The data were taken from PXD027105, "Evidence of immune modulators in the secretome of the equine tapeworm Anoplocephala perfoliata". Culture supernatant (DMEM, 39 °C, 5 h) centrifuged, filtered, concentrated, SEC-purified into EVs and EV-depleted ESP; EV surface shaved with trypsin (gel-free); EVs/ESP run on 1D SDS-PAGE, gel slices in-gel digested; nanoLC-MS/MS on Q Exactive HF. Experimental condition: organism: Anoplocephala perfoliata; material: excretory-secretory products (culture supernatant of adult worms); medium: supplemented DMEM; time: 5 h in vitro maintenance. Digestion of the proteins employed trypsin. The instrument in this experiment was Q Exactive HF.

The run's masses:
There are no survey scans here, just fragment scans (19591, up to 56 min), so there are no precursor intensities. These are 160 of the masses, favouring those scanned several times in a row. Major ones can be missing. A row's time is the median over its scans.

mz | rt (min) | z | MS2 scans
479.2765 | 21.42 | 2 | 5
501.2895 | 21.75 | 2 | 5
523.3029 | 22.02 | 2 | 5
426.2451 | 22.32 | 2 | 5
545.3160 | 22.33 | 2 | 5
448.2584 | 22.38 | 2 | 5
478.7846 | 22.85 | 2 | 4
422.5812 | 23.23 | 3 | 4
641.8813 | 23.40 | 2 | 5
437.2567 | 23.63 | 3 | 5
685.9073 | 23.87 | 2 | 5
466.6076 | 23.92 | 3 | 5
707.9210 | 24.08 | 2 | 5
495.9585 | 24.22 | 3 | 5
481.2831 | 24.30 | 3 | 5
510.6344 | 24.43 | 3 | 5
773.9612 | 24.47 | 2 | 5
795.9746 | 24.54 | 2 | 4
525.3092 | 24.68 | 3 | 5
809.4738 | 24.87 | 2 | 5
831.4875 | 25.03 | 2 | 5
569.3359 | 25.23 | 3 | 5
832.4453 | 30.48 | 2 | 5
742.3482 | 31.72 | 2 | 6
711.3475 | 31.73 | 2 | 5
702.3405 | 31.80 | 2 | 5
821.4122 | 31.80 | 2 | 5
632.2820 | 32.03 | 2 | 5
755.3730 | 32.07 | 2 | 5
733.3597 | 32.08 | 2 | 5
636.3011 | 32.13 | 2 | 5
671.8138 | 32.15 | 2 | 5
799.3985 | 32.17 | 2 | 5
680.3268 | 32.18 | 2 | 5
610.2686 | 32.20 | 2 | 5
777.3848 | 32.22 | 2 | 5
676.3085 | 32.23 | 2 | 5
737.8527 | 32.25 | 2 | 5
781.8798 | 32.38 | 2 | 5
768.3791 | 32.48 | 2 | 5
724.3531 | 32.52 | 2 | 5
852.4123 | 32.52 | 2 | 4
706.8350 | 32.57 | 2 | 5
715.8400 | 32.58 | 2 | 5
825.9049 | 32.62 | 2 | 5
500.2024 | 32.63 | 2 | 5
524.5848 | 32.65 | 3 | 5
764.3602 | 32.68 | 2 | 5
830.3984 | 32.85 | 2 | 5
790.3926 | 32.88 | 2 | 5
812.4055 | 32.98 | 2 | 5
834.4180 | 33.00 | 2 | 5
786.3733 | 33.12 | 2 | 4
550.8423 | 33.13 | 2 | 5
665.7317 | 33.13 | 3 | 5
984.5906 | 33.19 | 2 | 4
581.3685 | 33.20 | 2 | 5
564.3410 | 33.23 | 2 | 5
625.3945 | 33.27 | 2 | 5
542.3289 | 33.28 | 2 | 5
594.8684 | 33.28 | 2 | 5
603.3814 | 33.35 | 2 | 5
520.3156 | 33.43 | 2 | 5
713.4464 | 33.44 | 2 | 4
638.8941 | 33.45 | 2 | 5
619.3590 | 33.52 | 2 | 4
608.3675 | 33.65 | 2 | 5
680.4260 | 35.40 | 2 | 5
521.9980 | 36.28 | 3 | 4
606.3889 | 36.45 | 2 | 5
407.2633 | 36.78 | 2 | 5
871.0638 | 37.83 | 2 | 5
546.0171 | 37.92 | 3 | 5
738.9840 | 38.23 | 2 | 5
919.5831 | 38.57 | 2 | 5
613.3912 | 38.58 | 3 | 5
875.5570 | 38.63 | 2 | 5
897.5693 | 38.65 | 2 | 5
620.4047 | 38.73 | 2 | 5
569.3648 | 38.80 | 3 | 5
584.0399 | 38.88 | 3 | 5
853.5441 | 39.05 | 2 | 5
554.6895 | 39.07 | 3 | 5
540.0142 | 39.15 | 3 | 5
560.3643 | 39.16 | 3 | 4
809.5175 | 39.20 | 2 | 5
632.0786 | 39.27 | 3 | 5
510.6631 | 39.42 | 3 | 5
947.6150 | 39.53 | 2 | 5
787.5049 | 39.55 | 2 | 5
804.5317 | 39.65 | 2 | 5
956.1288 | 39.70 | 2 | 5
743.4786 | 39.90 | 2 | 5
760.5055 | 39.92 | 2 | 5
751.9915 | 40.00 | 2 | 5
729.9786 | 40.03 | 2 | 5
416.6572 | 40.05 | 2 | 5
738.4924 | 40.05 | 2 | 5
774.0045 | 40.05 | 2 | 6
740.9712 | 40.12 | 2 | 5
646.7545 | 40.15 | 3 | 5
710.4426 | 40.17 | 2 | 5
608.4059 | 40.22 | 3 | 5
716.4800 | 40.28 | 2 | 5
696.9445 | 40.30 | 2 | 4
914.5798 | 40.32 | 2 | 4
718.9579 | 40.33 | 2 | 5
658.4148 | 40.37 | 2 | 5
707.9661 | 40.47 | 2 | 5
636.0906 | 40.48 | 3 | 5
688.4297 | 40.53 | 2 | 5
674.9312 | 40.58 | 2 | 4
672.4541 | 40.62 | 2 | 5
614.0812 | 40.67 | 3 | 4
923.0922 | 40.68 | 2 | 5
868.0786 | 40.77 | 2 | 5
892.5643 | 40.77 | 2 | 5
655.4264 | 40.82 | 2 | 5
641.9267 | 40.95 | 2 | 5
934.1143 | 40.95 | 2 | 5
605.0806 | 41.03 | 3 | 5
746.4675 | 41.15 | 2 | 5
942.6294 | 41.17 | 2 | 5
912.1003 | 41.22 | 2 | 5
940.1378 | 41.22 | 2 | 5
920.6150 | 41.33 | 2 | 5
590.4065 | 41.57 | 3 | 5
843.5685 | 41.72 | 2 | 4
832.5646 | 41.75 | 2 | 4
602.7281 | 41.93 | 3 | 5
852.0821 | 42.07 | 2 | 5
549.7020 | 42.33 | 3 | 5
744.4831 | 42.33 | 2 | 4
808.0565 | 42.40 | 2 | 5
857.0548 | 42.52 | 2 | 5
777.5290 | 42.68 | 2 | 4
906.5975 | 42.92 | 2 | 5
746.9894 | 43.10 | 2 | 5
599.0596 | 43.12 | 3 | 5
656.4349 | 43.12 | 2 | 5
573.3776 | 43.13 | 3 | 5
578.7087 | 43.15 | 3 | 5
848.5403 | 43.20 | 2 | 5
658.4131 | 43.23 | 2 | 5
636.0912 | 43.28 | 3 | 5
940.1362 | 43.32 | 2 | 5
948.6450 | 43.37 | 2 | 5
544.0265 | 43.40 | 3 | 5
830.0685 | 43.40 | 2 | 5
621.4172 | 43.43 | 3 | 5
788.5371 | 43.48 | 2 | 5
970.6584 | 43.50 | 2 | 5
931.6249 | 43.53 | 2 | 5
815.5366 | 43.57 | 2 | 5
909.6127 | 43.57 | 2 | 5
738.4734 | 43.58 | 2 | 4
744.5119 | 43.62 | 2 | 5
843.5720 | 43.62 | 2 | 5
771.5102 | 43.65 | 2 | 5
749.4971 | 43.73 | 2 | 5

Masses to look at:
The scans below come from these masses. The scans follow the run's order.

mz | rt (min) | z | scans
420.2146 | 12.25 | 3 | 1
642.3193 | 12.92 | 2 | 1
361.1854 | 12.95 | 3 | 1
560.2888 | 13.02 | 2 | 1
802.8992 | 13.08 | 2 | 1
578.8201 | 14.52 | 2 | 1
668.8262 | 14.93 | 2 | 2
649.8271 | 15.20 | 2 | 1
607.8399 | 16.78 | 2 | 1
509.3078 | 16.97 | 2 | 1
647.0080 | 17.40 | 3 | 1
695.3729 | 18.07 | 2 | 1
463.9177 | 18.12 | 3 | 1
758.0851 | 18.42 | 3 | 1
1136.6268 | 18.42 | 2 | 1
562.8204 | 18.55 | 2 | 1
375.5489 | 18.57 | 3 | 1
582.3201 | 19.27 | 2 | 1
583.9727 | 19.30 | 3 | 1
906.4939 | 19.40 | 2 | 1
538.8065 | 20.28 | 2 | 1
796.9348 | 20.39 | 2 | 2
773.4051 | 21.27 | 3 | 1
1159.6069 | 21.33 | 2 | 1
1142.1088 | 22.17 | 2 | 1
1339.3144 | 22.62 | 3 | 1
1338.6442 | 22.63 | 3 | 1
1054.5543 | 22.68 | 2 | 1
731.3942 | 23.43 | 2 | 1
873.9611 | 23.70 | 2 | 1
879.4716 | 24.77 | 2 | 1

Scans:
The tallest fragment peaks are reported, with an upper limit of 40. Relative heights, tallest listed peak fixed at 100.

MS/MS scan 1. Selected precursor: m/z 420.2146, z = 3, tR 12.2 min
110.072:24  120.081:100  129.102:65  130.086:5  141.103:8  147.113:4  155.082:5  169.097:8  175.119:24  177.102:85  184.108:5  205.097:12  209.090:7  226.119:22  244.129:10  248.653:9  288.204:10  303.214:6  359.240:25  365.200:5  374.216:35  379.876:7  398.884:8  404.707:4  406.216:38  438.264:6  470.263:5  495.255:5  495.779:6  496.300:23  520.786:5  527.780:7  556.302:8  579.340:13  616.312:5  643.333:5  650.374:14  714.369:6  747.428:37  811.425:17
Explained peaks: 175.119 -> y1 +R, 288.204 -> y2 +I, 359.240 -> y3 +A, 496.300 -> y4 +H, 248.653 -> y4++, 643.333 -> y5 +M[Oxidation], 714.369 -> y6 +A, 811.425 -> y7 +P, 406.216 -> y7++, 470.263 -> y8++ +K, 527.780 -> y9++ +D, 205.097 -> b2 +GF, 616.312 -> b6, 579.340 -> y5-CH4SO, 650.374 -> y6-CH4SO, 747.428 -> y7-CH4SO, 374.216 -> y7-CH4SO++, 438.264 -> y8-CH4SO++, 495.779 -> y9-CH4SO++, 177.102 -> a2, 398.884 -> prec-CH4SO+++, 141.103 -> PA-CO internal, 169.097 -> PA internal, 244.129 -> DK internal, 110.072 -> imm. H, 120.081 -> imm. F
Top hit: GFDKPAM[Oxidation]HAIR (firm)

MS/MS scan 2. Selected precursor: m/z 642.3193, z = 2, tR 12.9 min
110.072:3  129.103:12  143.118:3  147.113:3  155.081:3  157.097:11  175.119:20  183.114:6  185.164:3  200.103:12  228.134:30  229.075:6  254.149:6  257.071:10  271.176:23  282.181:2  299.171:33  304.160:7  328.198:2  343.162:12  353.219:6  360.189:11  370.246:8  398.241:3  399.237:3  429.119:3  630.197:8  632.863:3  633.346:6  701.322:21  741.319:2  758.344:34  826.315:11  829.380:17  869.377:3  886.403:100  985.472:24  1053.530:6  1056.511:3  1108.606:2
Explained peaks: 175.119 -> y1 +R, 304.160 -> y2 +E, 701.322 -> y6, 758.344 -> y7 +G, 829.380 -> y8 +A, 886.403 -> y9 +G, 985.472 -> y10 +V, 1056.511 -> y11 +A, 157.097 -> b2 +VG, 228.134 -> b3 +A, 299.171 -> b4 +A, 398.241 -> b5 +V, 741.319 -> y7-NH3, 869.377 -> y9-NH3, 129.103 -> a2, 271.176 -> a4, 370.246 -> a5, 155.081 -> GP internal, 200.103 -> GAA internal
Top hit: VGAAVGAGPGNEER (firm)

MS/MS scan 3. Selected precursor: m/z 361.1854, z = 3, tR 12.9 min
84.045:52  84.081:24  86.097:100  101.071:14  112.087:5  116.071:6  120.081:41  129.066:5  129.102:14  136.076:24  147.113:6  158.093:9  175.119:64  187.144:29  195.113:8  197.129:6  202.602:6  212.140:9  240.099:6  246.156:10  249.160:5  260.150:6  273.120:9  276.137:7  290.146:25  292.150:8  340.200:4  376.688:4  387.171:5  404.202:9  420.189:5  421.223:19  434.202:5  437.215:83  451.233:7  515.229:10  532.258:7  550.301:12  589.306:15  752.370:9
Explained peaks: 175.119 -> y1 +R, 290.146 -> y2 +D, 437.215 -> y3 +F, 550.301 -> y4 +L, 276.137 -> b2 +KM[Oxidation], 202.602 -> b3++ +Q, 532.258 -> b4 +Q, 158.093 -> y1-NH3, 273.120 -> y2-NH3, 420.189 -> y3-NH3, 212.140 -> b2-CH4SO, 340.200 -> b3-CH4SO, 387.171 -> b3-NH3, 515.229 -> b4-NH3, 84.045 -> imm. Q-NH3, 84.081 -> imm. K-NH3, 86.097 -> imm. L/I, 101.071 -> imm. Q, 112.087 -> imm. R-NH3, 120.081 -> imm. F
Top hit: KM[Oxidation]QQLFDR (good)

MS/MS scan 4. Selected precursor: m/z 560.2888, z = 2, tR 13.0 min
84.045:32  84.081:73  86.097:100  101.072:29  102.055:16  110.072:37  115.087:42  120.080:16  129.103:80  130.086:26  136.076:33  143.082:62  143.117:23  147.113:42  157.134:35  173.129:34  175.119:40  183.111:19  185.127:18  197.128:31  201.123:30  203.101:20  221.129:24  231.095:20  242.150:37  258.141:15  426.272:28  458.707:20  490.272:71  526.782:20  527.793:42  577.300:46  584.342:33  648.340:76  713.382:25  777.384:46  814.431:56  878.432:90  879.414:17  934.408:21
Explained peaks: 147.113 -> y1 +K, 490.272 -> y4 +PM[Oxidation]V, 577.300 -> y5 +S, 648.340 -> y6 +A, 777.384 -> y7 +E, 878.432 -> y8 +T, 143.082 -> b2 +AA, 242.150 -> b3 +V, 129.103 -> y1-H2O, 130.086 -> y1-NH3, 426.272 -> y4-CH4SO, 584.342 -> y6-CH4SO, 713.382 -> y7-CH4SO, 814.431 -> y8-CH4SO, 115.087 -> a2, 84.045 -> imm. E-H2O, 84.081 -> imm. K-NH3, 102.055 -> imm. E
Top hit: AAVTEASPM[Oxidation]VK (firm)

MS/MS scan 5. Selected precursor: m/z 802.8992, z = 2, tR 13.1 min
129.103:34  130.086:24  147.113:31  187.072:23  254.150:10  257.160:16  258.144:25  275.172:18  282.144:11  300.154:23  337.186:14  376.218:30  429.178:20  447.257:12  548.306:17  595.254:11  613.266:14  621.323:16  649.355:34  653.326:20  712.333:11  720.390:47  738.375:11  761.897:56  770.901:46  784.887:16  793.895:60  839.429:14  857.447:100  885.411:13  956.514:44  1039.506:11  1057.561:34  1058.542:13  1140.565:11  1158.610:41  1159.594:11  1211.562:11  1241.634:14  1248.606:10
Explained peaks: 147.113 -> y1 +K, 275.172 -> y2 +Q, 376.218 -> y3 +T, 447.257 -> y4 +A, 548.306 -> y5 +T, 649.355 -> y6 +T, 720.390 -> y7 +A, 857.447 -> y8 +H, 956.514 -> y9 +V, 1057.561 -> y10 +T, 1158.610 -> y11 +T, 653.326 -> y12++ +M[Oxidation], 738.375 -> y14++ +GL, 187.072 -> b2 +EG, 300.154 -> b3 +L, 885.411 -> b8, 129.103 -> y1-H2O, 130.086 -> y1-NH3, 257.160 -> y2-H2O, 258.144 -> y2-NH3, 839.429 -> y8-H2O, 621.323 -> y12-CH4SO++, 282.144 -> b3-H2O, 429.178 -> b4-H2O, 1211.562 -> b12-H2O, 770.901 -> prec-CH4SO++, 793.895 -> prec-H2O++
Top hit: EGLM[Oxidation]TTVHATTATQK (firm)

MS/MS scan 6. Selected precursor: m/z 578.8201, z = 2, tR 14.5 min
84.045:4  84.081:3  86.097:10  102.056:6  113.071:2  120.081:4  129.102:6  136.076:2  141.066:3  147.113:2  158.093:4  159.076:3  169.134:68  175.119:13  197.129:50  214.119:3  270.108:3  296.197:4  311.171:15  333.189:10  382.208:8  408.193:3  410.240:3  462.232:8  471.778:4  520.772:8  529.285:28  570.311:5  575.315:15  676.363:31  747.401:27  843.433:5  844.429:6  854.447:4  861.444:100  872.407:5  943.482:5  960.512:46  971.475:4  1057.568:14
Explained peaks: 175.119 -> y1 +R, 333.189 -> y3 +SA, 462.232 -> y4 +E, 575.315 -> y5 +L, 676.363 -> y6 +T, 747.401 -> y7 +A, 861.444 -> y8 +N, 960.512 -> y9 +V, 1057.568 -> y10 +P, 529.285 -> y10++, 197.129 -> b2 +VP, 296.197 -> b3 +V, 410.240 -> b4 +N, 158.093 -> y1-NH3, 843.433 -> y8-H2O, 943.482 -> y9-NH3, 520.772 -> y10-NH3++, 169.134 -> a2, 570.311 -> prec-NH3++, 141.066 -> SA-H2O internal, 159.076 -> SA internal, 214.119 -> VN internal, 311.171 -> PVN internal, 382.208 -> PVNA internal, 84.045 -> imm. E-H2O, 86.097 -> imm. L/I, 102.056 -> imm. E
Top hit: VPVNATLESAR (firm)

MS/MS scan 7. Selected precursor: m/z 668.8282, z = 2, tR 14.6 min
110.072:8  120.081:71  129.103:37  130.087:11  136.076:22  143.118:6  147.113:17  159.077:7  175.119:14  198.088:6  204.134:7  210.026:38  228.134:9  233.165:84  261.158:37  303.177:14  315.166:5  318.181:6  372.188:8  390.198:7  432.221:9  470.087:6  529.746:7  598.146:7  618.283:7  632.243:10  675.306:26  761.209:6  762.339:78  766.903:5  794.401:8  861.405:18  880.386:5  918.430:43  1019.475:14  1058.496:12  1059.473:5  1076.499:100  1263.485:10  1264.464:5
Explained peaks: 175.119 -> y1 +R, 303.177 -> y3 +GA, 432.221 -> y4 +E, 618.283 -> y6 +GE, 675.306 -> y7 +G, 762.339 -> y8 +S, 861.405 -> y9 +V, 918.430 -> y10 +G, 1019.475 -> y11 +T, 1076.499 -> y12 +G, 261.158 -> b2 +FI, 318.181 -> b3 +G, 1058.496 -> y12-H2O, 1059.473 -> y12-NH3, 529.746 -> y12-H2O++, 233.165 -> a2, 159.077 -> GT internal, 315.166 -> GTGV internal, 120.081 -> imm. F
Top hit: FIGTGVSGGEEGAR (firm)

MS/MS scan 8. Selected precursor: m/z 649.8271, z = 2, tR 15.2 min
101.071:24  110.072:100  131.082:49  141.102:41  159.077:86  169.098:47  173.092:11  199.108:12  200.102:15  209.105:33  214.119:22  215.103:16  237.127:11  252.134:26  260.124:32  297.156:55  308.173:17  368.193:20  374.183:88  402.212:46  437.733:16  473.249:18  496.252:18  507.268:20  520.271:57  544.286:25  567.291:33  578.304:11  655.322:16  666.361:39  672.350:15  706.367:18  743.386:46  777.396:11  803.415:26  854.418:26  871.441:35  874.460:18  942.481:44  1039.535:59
Explained peaks: 237.127 -> y2 +AF, 374.183 -> y3 +H, 473.249 -> y4 +V, 544.286 -> y5 +A, 672.350 -> y6 +Q, 743.386 -> y7 +A, 871.441 -> y8 +Q, 942.481 -> y9 +A, 1039.535 -> y10 +P, 520.271 -> y10++, 159.077 -> b2 +SA, 260.124 -> b3 +T, 567.291 -> b12++, 655.322 -> y6-NH3, 854.418 -> y8-NH3, 131.082 -> a2, 141.102 -> PA-CO internal, 169.098 -> PA internal, 173.092 -> AT internal, 199.108 -> TP internal, 200.102 -> AQ internal, 209.105 -> HA internal, 297.156 -> PAQ internal, 308.173 -> AVH internal, 368.193 -> PAQA internal, 496.252 -> PAQAQ internal, 101.071 -> imm. Q, 110.072 -> imm. H
Top hit: SATPAQAQAVHAF (firm)

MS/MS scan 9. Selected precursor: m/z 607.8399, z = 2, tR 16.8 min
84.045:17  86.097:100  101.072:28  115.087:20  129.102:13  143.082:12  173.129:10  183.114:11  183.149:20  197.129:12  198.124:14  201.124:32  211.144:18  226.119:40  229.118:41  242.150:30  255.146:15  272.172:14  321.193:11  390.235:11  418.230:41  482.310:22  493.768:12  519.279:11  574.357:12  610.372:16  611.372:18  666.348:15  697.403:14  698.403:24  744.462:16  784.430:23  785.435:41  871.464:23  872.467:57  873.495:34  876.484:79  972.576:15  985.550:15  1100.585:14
Explained peaks: 418.230 -> y4, 519.279 -> y5 +T, 666.348 -> y6 +F, 876.484 -> y8 +PI, 211.144 -> b2 +LP, 129.102 -> y1-H2O, 493.768 -> y9-H2O++, 321.193 -> b3-H2O, 183.149 -> a2, 84.045 -> imm. Q-NH3, 86.097 -> imm. L/I, 101.072 -> imm. Q
Top hit: LPQPIFTPSSK (good)

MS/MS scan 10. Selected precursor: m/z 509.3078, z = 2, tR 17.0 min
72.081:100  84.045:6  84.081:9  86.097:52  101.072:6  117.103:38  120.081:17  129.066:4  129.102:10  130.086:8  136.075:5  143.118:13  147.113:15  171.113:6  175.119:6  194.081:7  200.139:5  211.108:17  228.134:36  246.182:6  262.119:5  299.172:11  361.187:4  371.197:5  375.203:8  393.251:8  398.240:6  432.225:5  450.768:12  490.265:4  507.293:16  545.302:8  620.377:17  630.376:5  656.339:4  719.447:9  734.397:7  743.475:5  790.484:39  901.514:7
Explained peaks: 147.113 -> y1 +K, 246.182 -> y2 +V, 393.251 -> y3 +F, 507.293 -> y4 +N, 620.377 -> y5 +I, 719.447 -> y6 +V, 790.484 -> y7 +A, 228.134 -> b2 +VQ, 299.172 -> b3 +A, 398.240 -> b4 +V, 129.102 -> y1-H2O, 130.086 -> y1-NH3, 490.265 -> y4-NH3, 901.514 -> y8-NH3, 211.108 -> b2-NH3, 200.139 -> a2, 143.118 -> AV-CO internal, 171.113 -> AV internal, 262.119 -> NF internal, 361.187 -> NFV internal, 375.203 -> INF internal, 72.081 -> imm. V, 84.045 -> imm. Q-NH3, 84.081 -> imm. K-NH3, 86.097 -> imm. L/I, 101.072 -> imm. Q, 120.081 -> imm. F
Top hit: VQAVINFVK (firm)

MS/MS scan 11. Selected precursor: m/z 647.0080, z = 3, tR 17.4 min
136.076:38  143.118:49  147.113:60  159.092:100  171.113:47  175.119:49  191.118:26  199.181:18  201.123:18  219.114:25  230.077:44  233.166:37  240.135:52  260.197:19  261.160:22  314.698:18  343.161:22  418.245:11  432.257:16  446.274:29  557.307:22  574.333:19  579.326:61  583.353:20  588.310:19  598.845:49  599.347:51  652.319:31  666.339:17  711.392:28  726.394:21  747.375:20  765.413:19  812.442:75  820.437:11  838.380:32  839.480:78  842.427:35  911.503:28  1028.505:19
Explained peaks: 147.113 -> y1 +K, 260.197 -> y2 +L, 446.274 -> y3 +W, 574.333 -> y4 +Q, 711.392 -> y5 +H, 812.442 -> y6 +T, 911.503 -> y7 +V, 820.437 -> y13++, 171.113 -> b2 +VA, 842.427 -> b8, 1028.505 -> b9 +W, 747.375 -> b13++, 557.307 -> y4-NH3, 143.118 -> a2, 201.123 -> VT internal, 159.092 -> imm. W
Top hit: VAEKIDGEWVTHQWLK (firm)

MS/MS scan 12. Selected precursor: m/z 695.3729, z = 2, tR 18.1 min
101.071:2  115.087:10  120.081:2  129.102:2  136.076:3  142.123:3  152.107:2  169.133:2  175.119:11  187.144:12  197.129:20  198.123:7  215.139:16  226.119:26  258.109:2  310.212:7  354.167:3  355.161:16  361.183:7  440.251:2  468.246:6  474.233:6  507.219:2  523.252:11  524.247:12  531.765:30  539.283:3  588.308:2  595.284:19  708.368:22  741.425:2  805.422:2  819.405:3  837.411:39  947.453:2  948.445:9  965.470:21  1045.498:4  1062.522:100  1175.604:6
Explained peaks: 175.119 -> y1 +R, 361.183 -> y3 +GE, 524.247 -> y4 +Y, 595.284 -> y5 +A, 708.368 -> y6 +L, 837.411 -> y7 +E, 965.470 -> y8 +Q, 1062.522 -> y9 +P, 531.765 -> y9++, 1175.604 -> y10 +I, 588.308 -> y10++, 215.139 -> b2 +LT, 507.219 -> y4-NH3, 819.405 -> y7-H2O, 947.453 -> y8-H2O, 948.445 -> y8-NH3, 474.233 -> y8-H2O++, 1045.498 -> y9-NH3, 523.252 -> y9-NH3++, 197.129 -> b2-H2O, 310.212 -> b3-H2O, 187.144 -> a2, 198.123 -> PQ-CO internal, 226.119 -> PQ internal, 258.109 -> QE internal, 355.161 -> PQE internal, 440.251 -> TIPQ internal, 468.246 -> IPQE internal, 539.283 -> PQELA internal, 101.071 -> imm. Q, 136.076 -> imm. Y
Top hit: LTIPQELAYGER (firm)

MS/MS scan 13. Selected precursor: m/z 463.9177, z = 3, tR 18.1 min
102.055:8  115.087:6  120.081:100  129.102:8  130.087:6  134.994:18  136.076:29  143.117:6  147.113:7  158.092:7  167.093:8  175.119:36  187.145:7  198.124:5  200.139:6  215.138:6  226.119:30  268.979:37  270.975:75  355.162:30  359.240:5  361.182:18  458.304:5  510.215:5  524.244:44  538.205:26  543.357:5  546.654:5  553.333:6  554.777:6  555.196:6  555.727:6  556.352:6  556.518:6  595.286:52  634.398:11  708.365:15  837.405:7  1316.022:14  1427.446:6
The same neutral mass as scan 12, at another charge and at about the same time. The peaks in common include scan 12's b2, y1, y3, y4, y5, y6 and y7.
Explained peaks: 175.119 -> y1 +R, 361.182 -> y3 +GE, 524.244 -> y4 +Y, 595.286 -> y5 +A, 708.365 -> y6 +L, 837.405 -> y7 +E, 215.138 -> b2 +LT, 553.333 -> b5 +IPQ, 158.092 -> y1-NH3, 187.145 -> a2, 355.162 -> PQE internal, 102.055 -> imm. E, 136.076 -> imm. Y
Top hit: LTIPQELAYGER (firm)

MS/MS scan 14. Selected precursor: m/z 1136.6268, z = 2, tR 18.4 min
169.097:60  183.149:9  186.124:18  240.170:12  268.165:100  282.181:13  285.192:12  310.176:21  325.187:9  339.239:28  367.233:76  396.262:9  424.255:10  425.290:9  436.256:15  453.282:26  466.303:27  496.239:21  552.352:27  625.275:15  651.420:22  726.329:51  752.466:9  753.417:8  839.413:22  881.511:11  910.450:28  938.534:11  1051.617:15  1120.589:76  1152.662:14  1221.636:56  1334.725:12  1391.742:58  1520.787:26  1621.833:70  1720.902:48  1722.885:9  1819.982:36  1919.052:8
Explained peaks: 310.176 -> y2 +YK, 496.239 -> y4 +GE, 726.329 -> y6 +TE, 839.413 -> y7 +I, 910.450 -> y8 +A, 1120.589 -> y10 +PI, 1221.636 -> y11 +T, 1334.725 -> y12 +I, 1391.742 -> y13 +G, 1520.787 -> y14 +E, 1621.833 -> y15 +T, 1720.902 -> y16 +V, 1819.982 -> y17 +V, 1919.052 -> y18 +V, 186.124 -> b2 +GK, 453.282 -> b5 +PAV, 552.352 -> b6 +V, 651.420 -> b7 +V, 752.466 -> b8 +T, 881.511 -> b9 +E, 938.534 -> b10 +G, 1051.617 -> b11 +I, 1152.662 -> b12 +T, 169.097 -> b2-NH3, 436.256 -> b5-NH3, 425.290 -> a5, 268.165 -> PAV internal, 282.181 -> PIA internal, 367.233 -> PAVV internal, 396.262 -> KPAV internal, 466.303 -> PAVVV internal
Top hit: GKPAVVVTEGITPIAITEGEYK (firm)

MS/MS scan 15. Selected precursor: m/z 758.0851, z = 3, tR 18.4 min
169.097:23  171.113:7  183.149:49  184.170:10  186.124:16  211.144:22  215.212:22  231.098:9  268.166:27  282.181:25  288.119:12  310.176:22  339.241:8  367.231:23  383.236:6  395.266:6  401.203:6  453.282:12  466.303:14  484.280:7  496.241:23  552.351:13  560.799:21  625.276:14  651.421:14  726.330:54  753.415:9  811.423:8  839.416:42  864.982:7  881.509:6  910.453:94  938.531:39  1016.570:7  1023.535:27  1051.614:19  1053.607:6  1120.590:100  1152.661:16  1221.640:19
Same neutral mass as scan 14, in a different charge state and at about the same time. The peaks in common include scan 14's b12, y2, y4, y6, y7, y8, y10 and y11.
Explained peaks: 310.176 -> y2 +YK, 496.241 -> y4 +GE, 726.330 -> y6 +TE, 839.416 -> y7 +I, 910.453 -> y8 +A, 1023.535 -> y9 +I, 1120.590 -> y10 +P, 560.799 -> y10++, 1221.640 -> y11 +T, 811.423 -> y15++, 186.124 -> b2 +GK, 453.282 -> b5 +PAV, 552.351 -> b6 +V, 651.421 -> b7 +V, 881.509 -> b9 +TE, 938.531 -> b10 +G, 1051.614 -> b11 +I, 1152.661 -> b12 +T, 169.097 -> b2-NH3, 268.166 -> b6-NH3++, 171.113 -> AV internal, 183.149 -> PI-CO internal, 211.144 -> PI internal, 231.098 -> TE internal, 282.181 -> PIA internal, 288.119 -> TEG internal, 367.231 -> PAVV internal, 395.266 -> PIAI internal, 401.203 -> TEGI internal, 466.303 -> PAVVV internal
Top hit: GKPAVVVTEGITPIAITEGEYK (firm)

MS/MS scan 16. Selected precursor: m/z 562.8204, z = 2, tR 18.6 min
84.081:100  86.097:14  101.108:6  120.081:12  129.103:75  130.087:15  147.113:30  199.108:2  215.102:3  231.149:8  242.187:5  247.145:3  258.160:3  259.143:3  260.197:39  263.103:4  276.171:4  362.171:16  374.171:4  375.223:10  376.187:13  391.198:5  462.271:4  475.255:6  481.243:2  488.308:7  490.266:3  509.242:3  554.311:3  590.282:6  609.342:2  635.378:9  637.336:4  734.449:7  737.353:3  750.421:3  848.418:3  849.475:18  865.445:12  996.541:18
Explained peaks: 147.113 -> y1 +K, 260.197 -> y2 +L, 375.223 -> y3 +D, 488.308 -> y4 +L, 635.378 -> y5 +F, 734.449 -> y6 +V, 849.475 -> y7 +D, 996.541 -> y8 +F, 276.171 -> b2 +KF, 391.198 -> b3 +D, 490.266 -> b4 +V, 637.336 -> b5 +F, 750.421 -> b6 +L, 865.445 -> b7 +D, 129.103 -> y1-H2O, 130.087 -> y1-NH3, 242.187 -> y2-H2O, 258.160 -> b2-H2O, 259.143 -> b2-NH3, 374.171 -> b3-NH3, 848.418 -> b7-NH3, 101.108 -> a1, 462.271 -> a4, 609.342 -> a5, 554.311 -> prec-NH3++, 215.102 -> DV internal, 247.145 -> VF internal, 263.103 -> FD internal, 362.171 -> FDV internal, 376.187 -> FLD internal, 475.255 -> DVFL internal, 509.242 -> FDVF internal, 84.081 -> imm. K-NH3, 86.097 -> imm. L/I, 120.081 -> imm. F
Top hit: KFDVFLDLK (firm)

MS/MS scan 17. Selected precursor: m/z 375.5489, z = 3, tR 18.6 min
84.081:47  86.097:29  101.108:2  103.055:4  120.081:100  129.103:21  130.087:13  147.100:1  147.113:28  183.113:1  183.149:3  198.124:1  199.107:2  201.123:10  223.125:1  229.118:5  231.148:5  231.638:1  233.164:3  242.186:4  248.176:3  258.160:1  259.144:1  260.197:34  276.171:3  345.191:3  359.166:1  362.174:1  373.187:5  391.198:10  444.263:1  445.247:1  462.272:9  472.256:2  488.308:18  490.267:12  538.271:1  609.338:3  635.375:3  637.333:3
The same neutral mass as scan 16, at another charge and at about the same time. The peaks in common include that scan's b2, b3, b4, b5, y1, y2, y4 and y5.
Explained peaks: 147.113 -> y1 +K, 260.197 -> y2 +L, 488.308 -> y4 +LD, 635.375 -> y5 +F, 276.171 -> b2 +KF, 391.198 -> b3 +D, 490.267 -> b4 +V, 637.333 -> b5 +F, 129.103 -> y1-H2O, 130.087 -> y1-NH3, 242.186 -> y2-H2O, 258.160 -> b2-H2O, 259.144 -> b2-NH3, 373.187 -> b3-H2O, 472.256 -> b4-H2O, 101.108 -> a1, 248.176 -> a2, 462.272 -> a4, 609.338 -> a5, 201.123 -> LD-CO internal, 229.118 -> LD internal, 362.174 -> FDV internal, 84.081 -> imm. K-NH3, 86.097 -> imm. L/I, 120.081 -> imm. F
Top hit: KFDVFLDLK (firm)

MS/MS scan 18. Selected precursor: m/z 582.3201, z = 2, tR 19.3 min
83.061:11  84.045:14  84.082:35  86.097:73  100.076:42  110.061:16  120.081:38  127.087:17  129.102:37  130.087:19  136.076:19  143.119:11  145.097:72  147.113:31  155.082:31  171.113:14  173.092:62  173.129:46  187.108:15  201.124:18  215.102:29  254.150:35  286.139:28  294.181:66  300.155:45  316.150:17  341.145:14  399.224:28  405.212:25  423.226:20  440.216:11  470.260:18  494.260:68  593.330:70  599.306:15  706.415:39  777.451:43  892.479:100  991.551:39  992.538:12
Explained peaks: 147.113 -> y1 +K, 294.181 -> y2 +F, 423.226 -> y3 +E, 494.260 -> y4 +A, 593.330 -> y5 +V, 706.415 -> y6 +I, 777.451 -> y7 +A, 892.479 -> y8 +D, 991.551 -> y9 +V, 173.092 -> b2 +AT, 129.102 -> y1-H2O, 130.087 -> y1-NH3, 405.212 -> y3-H2O, 155.082 -> b2-H2O, 254.150 -> b3-H2O, 440.216 -> b5-H2O, 145.097 -> a2, 143.119 -> VA-CO internal, 171.113 -> VA internal, 173.129 -> TV-CO internal, 187.108 -> VD-CO internal, 201.124 -> TV internal, 215.102 -> VD internal, 286.139 -> VDA internal, 300.155 -> DAI internal, 316.150 -> TVD internal, 399.224 -> VDAI internal, 84.045 -> imm. E-H2O, 84.082 -> imm. K-NH3, 86.097 -> imm. L/I, 120.081 -> imm. F
Top hit: ATVDAIVAEFK (firm)

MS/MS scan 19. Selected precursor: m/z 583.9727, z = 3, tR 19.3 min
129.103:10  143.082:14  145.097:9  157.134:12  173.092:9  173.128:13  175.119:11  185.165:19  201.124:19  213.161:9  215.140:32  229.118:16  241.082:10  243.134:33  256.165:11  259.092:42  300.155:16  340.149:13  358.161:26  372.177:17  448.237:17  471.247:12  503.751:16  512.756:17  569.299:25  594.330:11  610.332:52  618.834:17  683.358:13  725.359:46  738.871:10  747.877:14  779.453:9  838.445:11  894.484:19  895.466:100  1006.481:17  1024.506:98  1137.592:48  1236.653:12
Explained peaks: 175.119 -> y1 +R, 610.332 -> y5, 725.359 -> y6 +D, 838.445 -> y7 +L, 895.466 -> y8 +G, 448.237 -> y8++, 1024.506 -> y9 +E, 512.756 -> y9++, 1137.592 -> y10 +I, 569.299 -> y10++, 1236.653 -> y11 +V, 618.834 -> y11++, 683.358 -> y12++ +E, 747.877 -> y13++ +E, 143.082 -> b2 +AA, 256.165 -> b3 +I, 503.751 -> y9-H2O++, 738.871 -> y13-H2O++, 185.165 -> VI-CO internal, 201.124 -> EV-CO internal, 213.161 -> VI internal, 215.140 -> IE-CO internal, 229.118 -> EV internal, 241.082 -> EE-H2O internal, 243.134 -> IE internal, 259.092 -> EE internal, 300.155 -> IEG internal, 340.149 -> EEV-H2O internal, 358.161 -> EEV internal, 372.177 -> IEE internal, 471.247 -> IEEV internal
Top hit: AAIEEVIEGLDSGKYR (firm)

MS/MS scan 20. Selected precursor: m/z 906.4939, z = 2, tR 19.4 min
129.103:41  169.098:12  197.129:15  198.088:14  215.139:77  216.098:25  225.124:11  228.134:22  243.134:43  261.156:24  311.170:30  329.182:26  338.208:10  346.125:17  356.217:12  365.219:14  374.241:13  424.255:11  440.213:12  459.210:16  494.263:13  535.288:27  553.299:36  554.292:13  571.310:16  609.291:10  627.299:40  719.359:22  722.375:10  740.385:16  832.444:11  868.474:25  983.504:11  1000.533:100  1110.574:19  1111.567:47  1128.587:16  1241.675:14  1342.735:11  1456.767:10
Explained peaks: 261.156 -> y2 +KN, 374.241 -> y3 +L, 719.359 -> y6 +TED, 832.444 -> y7 +L, 1342.735 -> y12, 1456.767 -> y13 +N, 243.134 -> b2 +EI, 356.217 -> b3 +L, 225.124 -> b2-H2O, 338.208 -> b3-H2O, 215.139 -> a2, 346.125 -> TED internal, 459.210 -> LTED internal
Top hit: EILNAIQPTLTEDLKN (good)

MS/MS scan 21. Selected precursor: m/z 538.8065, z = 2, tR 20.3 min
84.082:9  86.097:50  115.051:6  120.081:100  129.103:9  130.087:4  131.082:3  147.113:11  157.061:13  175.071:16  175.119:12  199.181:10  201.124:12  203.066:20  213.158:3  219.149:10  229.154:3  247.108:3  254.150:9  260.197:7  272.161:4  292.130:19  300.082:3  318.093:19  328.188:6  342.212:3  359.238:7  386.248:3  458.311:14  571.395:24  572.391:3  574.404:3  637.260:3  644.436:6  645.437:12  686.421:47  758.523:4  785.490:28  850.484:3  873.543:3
Explained peaks: 175.119 -> y1 +R, 359.238 -> y3 +LA, 458.311 -> y4 +V, 571.395 -> y5 +L, 686.421 -> y6 +D, 785.490 -> y7 +V, 292.130 -> b3 +SGF, 342.212 -> y3-NH3, 213.158 -> LV internal, 328.188 -> VDL internal, 86.097 -> imm. L/I, 120.081 -> imm. F
Top hit: SGFVDLVLAR (good)

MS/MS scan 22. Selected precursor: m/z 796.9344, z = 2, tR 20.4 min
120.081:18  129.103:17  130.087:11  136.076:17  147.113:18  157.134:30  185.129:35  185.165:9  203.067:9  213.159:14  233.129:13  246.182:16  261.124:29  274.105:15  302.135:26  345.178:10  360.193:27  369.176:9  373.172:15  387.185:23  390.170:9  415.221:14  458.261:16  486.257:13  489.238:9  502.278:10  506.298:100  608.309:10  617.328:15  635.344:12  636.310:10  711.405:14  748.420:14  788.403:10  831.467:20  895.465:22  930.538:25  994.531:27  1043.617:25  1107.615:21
Explained peaks: 147.113 -> y1 +K, 246.182 -> y2 +V, 506.298 -> y4 +PY, 635.344 -> y5 +E, 748.420 -> y6 +I, 895.465 -> y7 +M[Oxidation], 994.531 -> y8 +V, 1107.615 -> y9 +L, 185.129 -> b2 +LA, 387.185 -> b4 +SD, 486.257 -> b5 +V, 129.103 -> y1-H2O, 130.087 -> y1-NH3, 617.328 -> y5-H2O, 831.467 -> y7-CH4SO, 930.538 -> y8-CH4SO, 1043.617 -> y9-CH4SO, 369.176 -> b4-H2O, 157.134 -> a2, 458.261 -> a5, 185.165 -> VL-CO internal, 203.067 -> SD internal, 213.159 -> VL internal, 233.129 -> PY-CO internal, 261.124 -> PY internal, 274.105 -> ASD internal, 302.135 -> SDV internal, 360.193 -> LVM[Oxidation] internal, 373.172 -> ASDV internal, 390.170 -> M[Oxidation]IE internal, 415.221 -> SDVL internal, 489.238 -> VM[Oxidation]IE internal, 136.076 -> imm. Y
Top hit: LASDVLVM[Oxidation]IEPYVK (firm)

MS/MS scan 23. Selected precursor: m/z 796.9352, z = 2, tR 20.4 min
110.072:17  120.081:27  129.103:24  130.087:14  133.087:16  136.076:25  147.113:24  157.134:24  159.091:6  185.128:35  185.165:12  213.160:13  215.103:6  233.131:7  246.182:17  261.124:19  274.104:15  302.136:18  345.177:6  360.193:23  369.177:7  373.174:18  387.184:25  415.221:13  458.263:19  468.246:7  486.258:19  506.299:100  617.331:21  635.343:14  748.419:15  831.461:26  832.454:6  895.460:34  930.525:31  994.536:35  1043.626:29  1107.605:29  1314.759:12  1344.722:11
The same precursor as scan 22 and at about the same time. The peaks in common include that scan's y1, y2, y4, y5, y6, y7, y8 and y9.
Explained peaks: 147.113 -> y1 +K, 246.182 -> y2 +V, 506.299 -> y4 +PY, 635.343 -> y5 +E, 748.419 -> y6 +I, 895.460 -> y7 +M[Oxidation], 994.536 -> y8 +V, 1107.605 -> y9 +L, 185.128 -> b2 +LA, 387.184 -> b4 +SD, 486.258 -> b5 +V, 129.103 -> y1-H2O, 130.087 -> y1-NH3, 617.331 -> y5-H2O, 831.461 -> y7-CH4SO, 930.525 -> y8-CH4SO, 369.177 -> b4-H2O, 468.246 -> b5-H2O, 157.134 -> a2, 458.263 -> a5, 185.165 -> VL-CO internal, 213.160 -> VL internal, 215.103 -> DV internal, 233.131 -> PY-CO internal, 261.124 -> PY internal, 274.104 -> ASD internal, 302.136 -> SDV internal, 360.193 -> LVM[Oxidation] internal, 373.174 -> ASDV internal, 415.221 -> SDVL internal, 136.076 -> imm. Y
Top hit: LASDVLVM[Oxidation]IEPYVK (firm)

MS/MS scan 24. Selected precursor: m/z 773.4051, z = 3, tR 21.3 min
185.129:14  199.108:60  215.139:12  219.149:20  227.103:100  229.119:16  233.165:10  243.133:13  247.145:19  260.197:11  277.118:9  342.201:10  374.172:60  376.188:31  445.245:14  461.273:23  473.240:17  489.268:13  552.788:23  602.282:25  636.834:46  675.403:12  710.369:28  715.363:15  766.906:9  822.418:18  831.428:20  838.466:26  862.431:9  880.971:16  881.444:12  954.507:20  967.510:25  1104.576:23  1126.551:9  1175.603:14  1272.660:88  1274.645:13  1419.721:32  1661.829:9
Explained peaks: 260.197 -> y2 +LK, 461.273 -> y4 +SN, 675.403 -> y6 +TL, 838.466 -> y7 +Y, 967.510 -> y8 +E, 1104.576 -> y9 +H, 552.788 -> y9++, 1175.603 -> y10 +A, 1272.660 -> y11 +P, 636.834 -> y11++, 1419.721 -> y12 +F, 710.369 -> y12++, 766.906 -> y13++ +I, 831.428 -> y14++ +E, 880.971 -> y15++ +V, 954.507 -> y16++ +F, 185.129 -> b2 +AL, 822.418 -> b14++, 199.108 -> PE-CO internal, 215.139 -> TL internal, 219.149 -> FV-CO internal, 227.103 -> PE internal, 229.119 -> VE internal, 243.133 -> EI internal, 247.145 -> FV internal, 277.118 -> EF internal, 342.201 -> VEI internal, 374.172 -> PEF internal, 376.188 -> EFV internal, 473.240 -> PEFV internal, 489.268 -> FVEI internal, 602.282 -> PEFVE internal, 715.363 -> PEFVEI internal
Top hit: ALPEFVEIFPAHEYTLSNLK (firm)

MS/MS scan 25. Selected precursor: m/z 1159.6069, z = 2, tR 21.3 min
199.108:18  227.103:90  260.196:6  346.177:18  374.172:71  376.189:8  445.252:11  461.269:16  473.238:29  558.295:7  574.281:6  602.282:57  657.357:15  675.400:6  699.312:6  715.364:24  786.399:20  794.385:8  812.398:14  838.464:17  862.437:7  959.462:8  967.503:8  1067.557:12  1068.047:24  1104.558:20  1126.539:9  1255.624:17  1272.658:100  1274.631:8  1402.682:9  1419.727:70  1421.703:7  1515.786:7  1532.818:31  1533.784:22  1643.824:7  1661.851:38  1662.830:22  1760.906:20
The same neutral mass as scan 24, at another charge and at about the same time. Recurring here: that scan's y2, y4, y6, y7, y8, y9, y11 and y12.
Explained peaks: 260.196 -> y2 +LK, 461.269 -> y4 +SN, 675.400 -> y6 +TL, 838.464 -> y7 +Y, 967.503 -> y8 +E, 1104.558 -> y9 +H, 1272.658 -> y11 +PA, 1419.727 -> y12 +F, 1532.818 -> y13 +I, 1661.851 -> y14 +E, 1760.906 -> y15 +V, 1067.557 -> y18++ +PEF, 558.295 -> b5, 657.357 -> b6 +V, 786.399 -> b7 +E, 1643.824 -> b14, 1255.624 -> y11-NH3, 1402.682 -> y12-NH3, 1515.786 -> y13-NH3, 199.108 -> PE-CO internal, 227.103 -> PE internal, 374.172 -> PEF internal, 473.238 -> PEFV internal, 602.282 -> PEFVE internal, 699.312 -> PAHEYT internal, 715.364 -> PEFVEI internal
Top hit: ALPEFVEIFPAHEYTLSNLK (firm)

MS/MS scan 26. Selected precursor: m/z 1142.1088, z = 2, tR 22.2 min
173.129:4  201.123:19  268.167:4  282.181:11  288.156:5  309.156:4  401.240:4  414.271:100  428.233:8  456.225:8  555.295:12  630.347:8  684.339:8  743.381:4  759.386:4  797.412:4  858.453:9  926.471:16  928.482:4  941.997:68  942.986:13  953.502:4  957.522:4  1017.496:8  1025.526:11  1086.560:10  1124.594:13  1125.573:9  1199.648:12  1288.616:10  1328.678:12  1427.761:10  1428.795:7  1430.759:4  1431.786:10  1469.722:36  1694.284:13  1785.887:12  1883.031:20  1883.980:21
Explained peaks: 414.271 -> y4, 630.347 -> y6 +TD, 759.386 -> y7 +E, 858.453 -> y8 +V, 957.522 -> y9 +V, 1086.560 -> y10 +E, 1199.648 -> y11 +L, 1328.678 -> y12 +E, 1427.761 -> y13 +V, 941.997 -> y17++, 201.123 -> b2 +IS, 401.240 -> b4 +VT, 282.181 -> b3-H2O, 173.129 -> a2, 268.167 -> PGL internal, 288.156 -> SVT internal, 309.156 -> PPN internal, 456.225 -> PPNF internal, 555.295 -> PPNFV internal, 684.339 -> PPNFVE internal
Top hit: ISVTPPNFVELEVVETDPGLK (firm)

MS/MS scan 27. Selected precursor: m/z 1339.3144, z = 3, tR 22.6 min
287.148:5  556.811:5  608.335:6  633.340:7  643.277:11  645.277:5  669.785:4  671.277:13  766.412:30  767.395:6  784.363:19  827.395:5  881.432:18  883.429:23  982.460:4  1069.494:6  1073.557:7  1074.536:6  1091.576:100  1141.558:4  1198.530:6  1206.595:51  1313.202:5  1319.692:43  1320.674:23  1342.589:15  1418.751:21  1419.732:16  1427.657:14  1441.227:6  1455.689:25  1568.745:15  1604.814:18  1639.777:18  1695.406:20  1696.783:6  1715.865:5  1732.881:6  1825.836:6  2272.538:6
Explained peaks: 608.335 -> y5, 766.412 -> y7 +GT, 881.432 -> y8 +D, 1091.576 -> y10 +PL, 1206.595 -> y11 +D, 1319.692 -> y12 +I, 1418.751 -> y13 +V, 1604.814 -> y14 +W, 1732.881 -> y15 +Q, 671.277 -> b6, 784.363 -> b7 +I, 883.429 -> b8 +V, 1069.494 -> b10 +GE, 1198.530 -> b11 +E, 643.277 -> b12++ +S, 1342.589 -> b13 +G, 1455.689 -> b14 +I, 1568.745 -> b15 +L, 1639.777 -> b16 +A, 1825.836 -> b18 +GE, 1073.557 -> y10-H2O, 1074.536 -> y10-NH3, 1715.865 -> y15-NH3
Top hit: SYPDHAIVGEESGILAGENENVQWVIDPLDGTTNFVK selected as M+2 (tentative); SYPDHAIVGEESGILAGEN[Deamidated]ENVQWVIDPLDGTTNFVK selected as M+1 (speculative); SYPDHAIVGEESGILAGENEN[Deamidated]VQWVIDPLDGTTNFVK selected as M+1 (speculative)
A deamidated peptide is hard to tell from a heavier isotope of the unmodified one.

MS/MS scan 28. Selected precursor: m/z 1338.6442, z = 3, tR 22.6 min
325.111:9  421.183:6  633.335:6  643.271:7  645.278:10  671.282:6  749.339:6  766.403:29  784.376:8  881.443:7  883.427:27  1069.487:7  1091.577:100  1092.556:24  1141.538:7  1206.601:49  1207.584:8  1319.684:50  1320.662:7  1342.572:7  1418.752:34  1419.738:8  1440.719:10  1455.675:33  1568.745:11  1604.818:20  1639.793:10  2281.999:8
Explained peaks: 766.403 -> y7, 881.443 -> y8 +D, 1091.577 -> y10 +PL, 1206.601 -> y11 +D, 1319.684 -> y12 +I, 1418.752 -> y13 +V, 1604.818 -> y14 +W, 671.282 -> b6, 784.376 -> b7 +I, 883.427 -> b8 +V, 1069.487 -> b10 +GE, 1342.572 -> b13 +ESG, 1455.675 -> b14 +I, 1568.745 -> b15 +L, 1639.793 -> b16 +A, 1141.538 -> b22++, 421.183 -> PDHA internal, 633.335 -> PDHAIV internal
Top hit: SYPDHAIVGEESGILAGENENVQWVIDPLDGTTNFVK (good)

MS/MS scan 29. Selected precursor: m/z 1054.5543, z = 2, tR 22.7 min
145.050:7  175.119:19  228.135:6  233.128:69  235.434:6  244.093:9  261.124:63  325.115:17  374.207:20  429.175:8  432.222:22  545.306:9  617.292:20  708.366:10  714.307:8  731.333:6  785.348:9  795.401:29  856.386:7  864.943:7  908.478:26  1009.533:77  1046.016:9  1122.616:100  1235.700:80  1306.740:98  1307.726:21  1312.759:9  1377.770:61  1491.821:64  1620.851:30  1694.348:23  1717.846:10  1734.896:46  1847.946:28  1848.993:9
Explained peaks: 175.119 -> y1 +R, 432.222 -> y4 +GAE, 545.306 -> y5 +L, 708.366 -> y6 +Y, 795.401 -> y7 +S, 908.478 -> y8 +L, 1009.533 -> y9 +T, 1122.616 -> y10 +L, 1235.700 -> y11 +L, 1306.740 -> y12 +A, 1377.770 -> y13 +A, 1491.821 -> y14 +N, 1620.851 -> y15 +E, 1734.896 -> y16 +N, 261.124 -> b2 +PY, 374.207 -> b3 +L, 617.292 -> b5 +NE, 731.333 -> b6 +N, 714.307 -> b6-NH3, 785.348 -> b7-NH3, 856.386 -> b8-NH3, 233.128 -> a2, 228.135 -> LN internal, 244.093 -> NE internal, 429.175 -> NENA internal
Top hit: PYLNENAALLTLSYLGAER (firm)

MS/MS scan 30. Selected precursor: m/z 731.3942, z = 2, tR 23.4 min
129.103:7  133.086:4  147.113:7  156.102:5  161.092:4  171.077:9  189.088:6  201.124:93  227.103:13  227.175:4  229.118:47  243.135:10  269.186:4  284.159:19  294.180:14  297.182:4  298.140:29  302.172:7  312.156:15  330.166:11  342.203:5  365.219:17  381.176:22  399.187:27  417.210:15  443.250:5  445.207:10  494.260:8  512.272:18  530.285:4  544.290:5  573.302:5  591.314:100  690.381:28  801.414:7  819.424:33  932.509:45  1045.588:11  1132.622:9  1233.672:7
Explained peaks: 147.113 -> y1 +K, 294.180 -> y2 +F, 365.219 -> y3 +A, 494.260 -> y4 +E, 591.314 -> y5 +P, 690.381 -> y6 +V, 819.424 -> y7 +E, 932.509 -> y8 +L, 1045.588 -> y9 +L, 1132.622 -> y10 +S, 1233.672 -> y11 +T, 229.118 -> b2 +DI, 330.166 -> b3 +T, 530.285 -> b5 +SL, 129.103 -> y1-H2O, 573.302 -> y5-H2O, 801.414 -> y7-H2O, 312.156 -> b3-H2O, 399.187 -> b4-H2O, 512.272 -> b5-H2O, 201.124 -> a2, 302.172 -> a3, 161.092 -> TS-CO internal, 171.077 -> TS-H2O internal, 189.088 -> TS internal, 227.103 -> PE internal, 227.175 -> LL internal, 243.135 -> LE internal, 298.140 -> PEA internal, 342.203 -> LEV internal, 443.250 -> SLLE internal, 445.207 -> PEAF internal
Top hit: DITSLLEVPEAFK (firm)

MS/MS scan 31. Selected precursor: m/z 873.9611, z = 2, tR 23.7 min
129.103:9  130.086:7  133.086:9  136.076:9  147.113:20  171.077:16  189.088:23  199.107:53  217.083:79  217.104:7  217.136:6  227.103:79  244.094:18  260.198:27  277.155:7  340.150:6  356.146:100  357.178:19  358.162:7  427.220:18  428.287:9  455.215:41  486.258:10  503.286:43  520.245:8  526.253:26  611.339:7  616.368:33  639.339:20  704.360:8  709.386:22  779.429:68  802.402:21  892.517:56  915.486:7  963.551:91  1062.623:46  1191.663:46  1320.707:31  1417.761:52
Explained peaks: 147.113 -> y1 +K, 260.198 -> y2 +L, 503.286 -> y4 +NE, 616.368 -> y5 +I, 779.429 -> y6 +Y, 892.517 -> y7 +L, 963.551 -> y8 +A, 1062.623 -> y9 +V, 1191.663 -> y10 +E, 1320.707 -> y11 +E, 1417.761 -> y12 +P, 709.386 -> y12++, 217.083 -> b2 +TD, 427.220 -> b4 +LP, 129.103 -> y1-H2O, 130.086 -> y1-NH3, 486.258 -> y4-NH3, 189.088 -> a2, 199.107 -> PE-CO internal, 227.103 -> PE internal, 244.094 -> NE internal, 277.155 -> LY internal, 340.150 -> EEV-H2O internal, 356.146 -> PEE internal, 357.178 -> INE internal, 358.162 -> EEV internal, 455.215 -> DLPE internal, 520.245 -> YINE internal, 526.253 -> PEEVA internal, 639.339 -> PEEVAL internal, 136.076 -> imm. Y
Top hit: TDLPEEVALYINELK (firm)

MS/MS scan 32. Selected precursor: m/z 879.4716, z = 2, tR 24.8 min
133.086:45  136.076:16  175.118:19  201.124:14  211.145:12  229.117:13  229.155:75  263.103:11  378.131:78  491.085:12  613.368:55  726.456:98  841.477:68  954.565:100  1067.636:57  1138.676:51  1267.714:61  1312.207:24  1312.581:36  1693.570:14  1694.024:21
Explained peaks: 175.118 -> y1 +R, 613.368 -> y5, 726.456 -> y6 +L, 841.477 -> y7 +D, 954.565 -> y8 +L, 1067.636 -> y9 +L, 1138.676 -> y10 +A, 1267.714 -> y11 +E, 263.103 -> b2 +FD, 378.131 -> b3 +D, 201.124 -> DI-CO internal, 211.145 -> LP internal, 229.117 -> DI internal
Top hit: FDDIEALLDLPLVER (firm)

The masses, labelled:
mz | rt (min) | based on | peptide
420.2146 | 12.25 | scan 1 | GFDKPAM[Oxidation]HAIR
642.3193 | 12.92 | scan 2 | VGAAVGAGPGNEER
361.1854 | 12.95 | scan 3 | KM[Oxidation]QQLFDR
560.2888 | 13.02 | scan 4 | AAVTEASPM[Oxidation]VK
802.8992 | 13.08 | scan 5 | EGLM[Oxidation]TTVHATTATQK
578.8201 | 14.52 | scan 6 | VPVNATLESAR
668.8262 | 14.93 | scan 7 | FIGTGVSGGEEGAR
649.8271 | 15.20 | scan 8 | SATPAQAQAVHAF
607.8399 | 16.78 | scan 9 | LPQPIFTPSSK
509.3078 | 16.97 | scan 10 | VQAVINFVK
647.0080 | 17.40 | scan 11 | VAEKIDGEWVTHQWLK
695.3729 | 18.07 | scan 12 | LTIPQELAYGER
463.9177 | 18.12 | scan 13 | LTIPQELAYGER
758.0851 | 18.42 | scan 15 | GKPAVVVTEGITPIAITEGEYK
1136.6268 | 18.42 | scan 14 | GKPAVVVTEGITPIAITEGEYK
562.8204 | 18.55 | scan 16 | KFDVFLDLK
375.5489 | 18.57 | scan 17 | KFDVFLDLK
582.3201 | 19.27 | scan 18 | ATVDAIVAEFK
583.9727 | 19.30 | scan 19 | AAIEEVIEGLDSGKYR
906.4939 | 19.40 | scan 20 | EILNAIQPTLTEDLKN
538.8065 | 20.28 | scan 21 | SGFVDLVLAR
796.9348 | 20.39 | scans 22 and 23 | LASDVLVM[Oxidation]IEPYVK
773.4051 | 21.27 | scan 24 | ALPEFVEIFPAHEYTLSNLK
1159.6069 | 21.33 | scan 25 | ALPEFVEIFPAHEYTLSNLK
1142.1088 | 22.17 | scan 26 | ISVTPPNFVELEVVETDPGLK
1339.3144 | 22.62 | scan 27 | SYPDHAIVGEESGILAGENENVQWVIDPLDGTTNFVK selected as M+2 (uncertain)
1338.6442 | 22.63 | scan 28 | SYPDHAIVGEESGILAGENENVQWVIDPLDGTTNFVK
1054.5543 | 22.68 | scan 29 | PYLNENAALLTLSYLGAER
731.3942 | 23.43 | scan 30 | DITSLLEVPEAFK
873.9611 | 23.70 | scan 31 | TDLPEEVALYINELK
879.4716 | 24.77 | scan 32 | FDDIEALLDLPLVER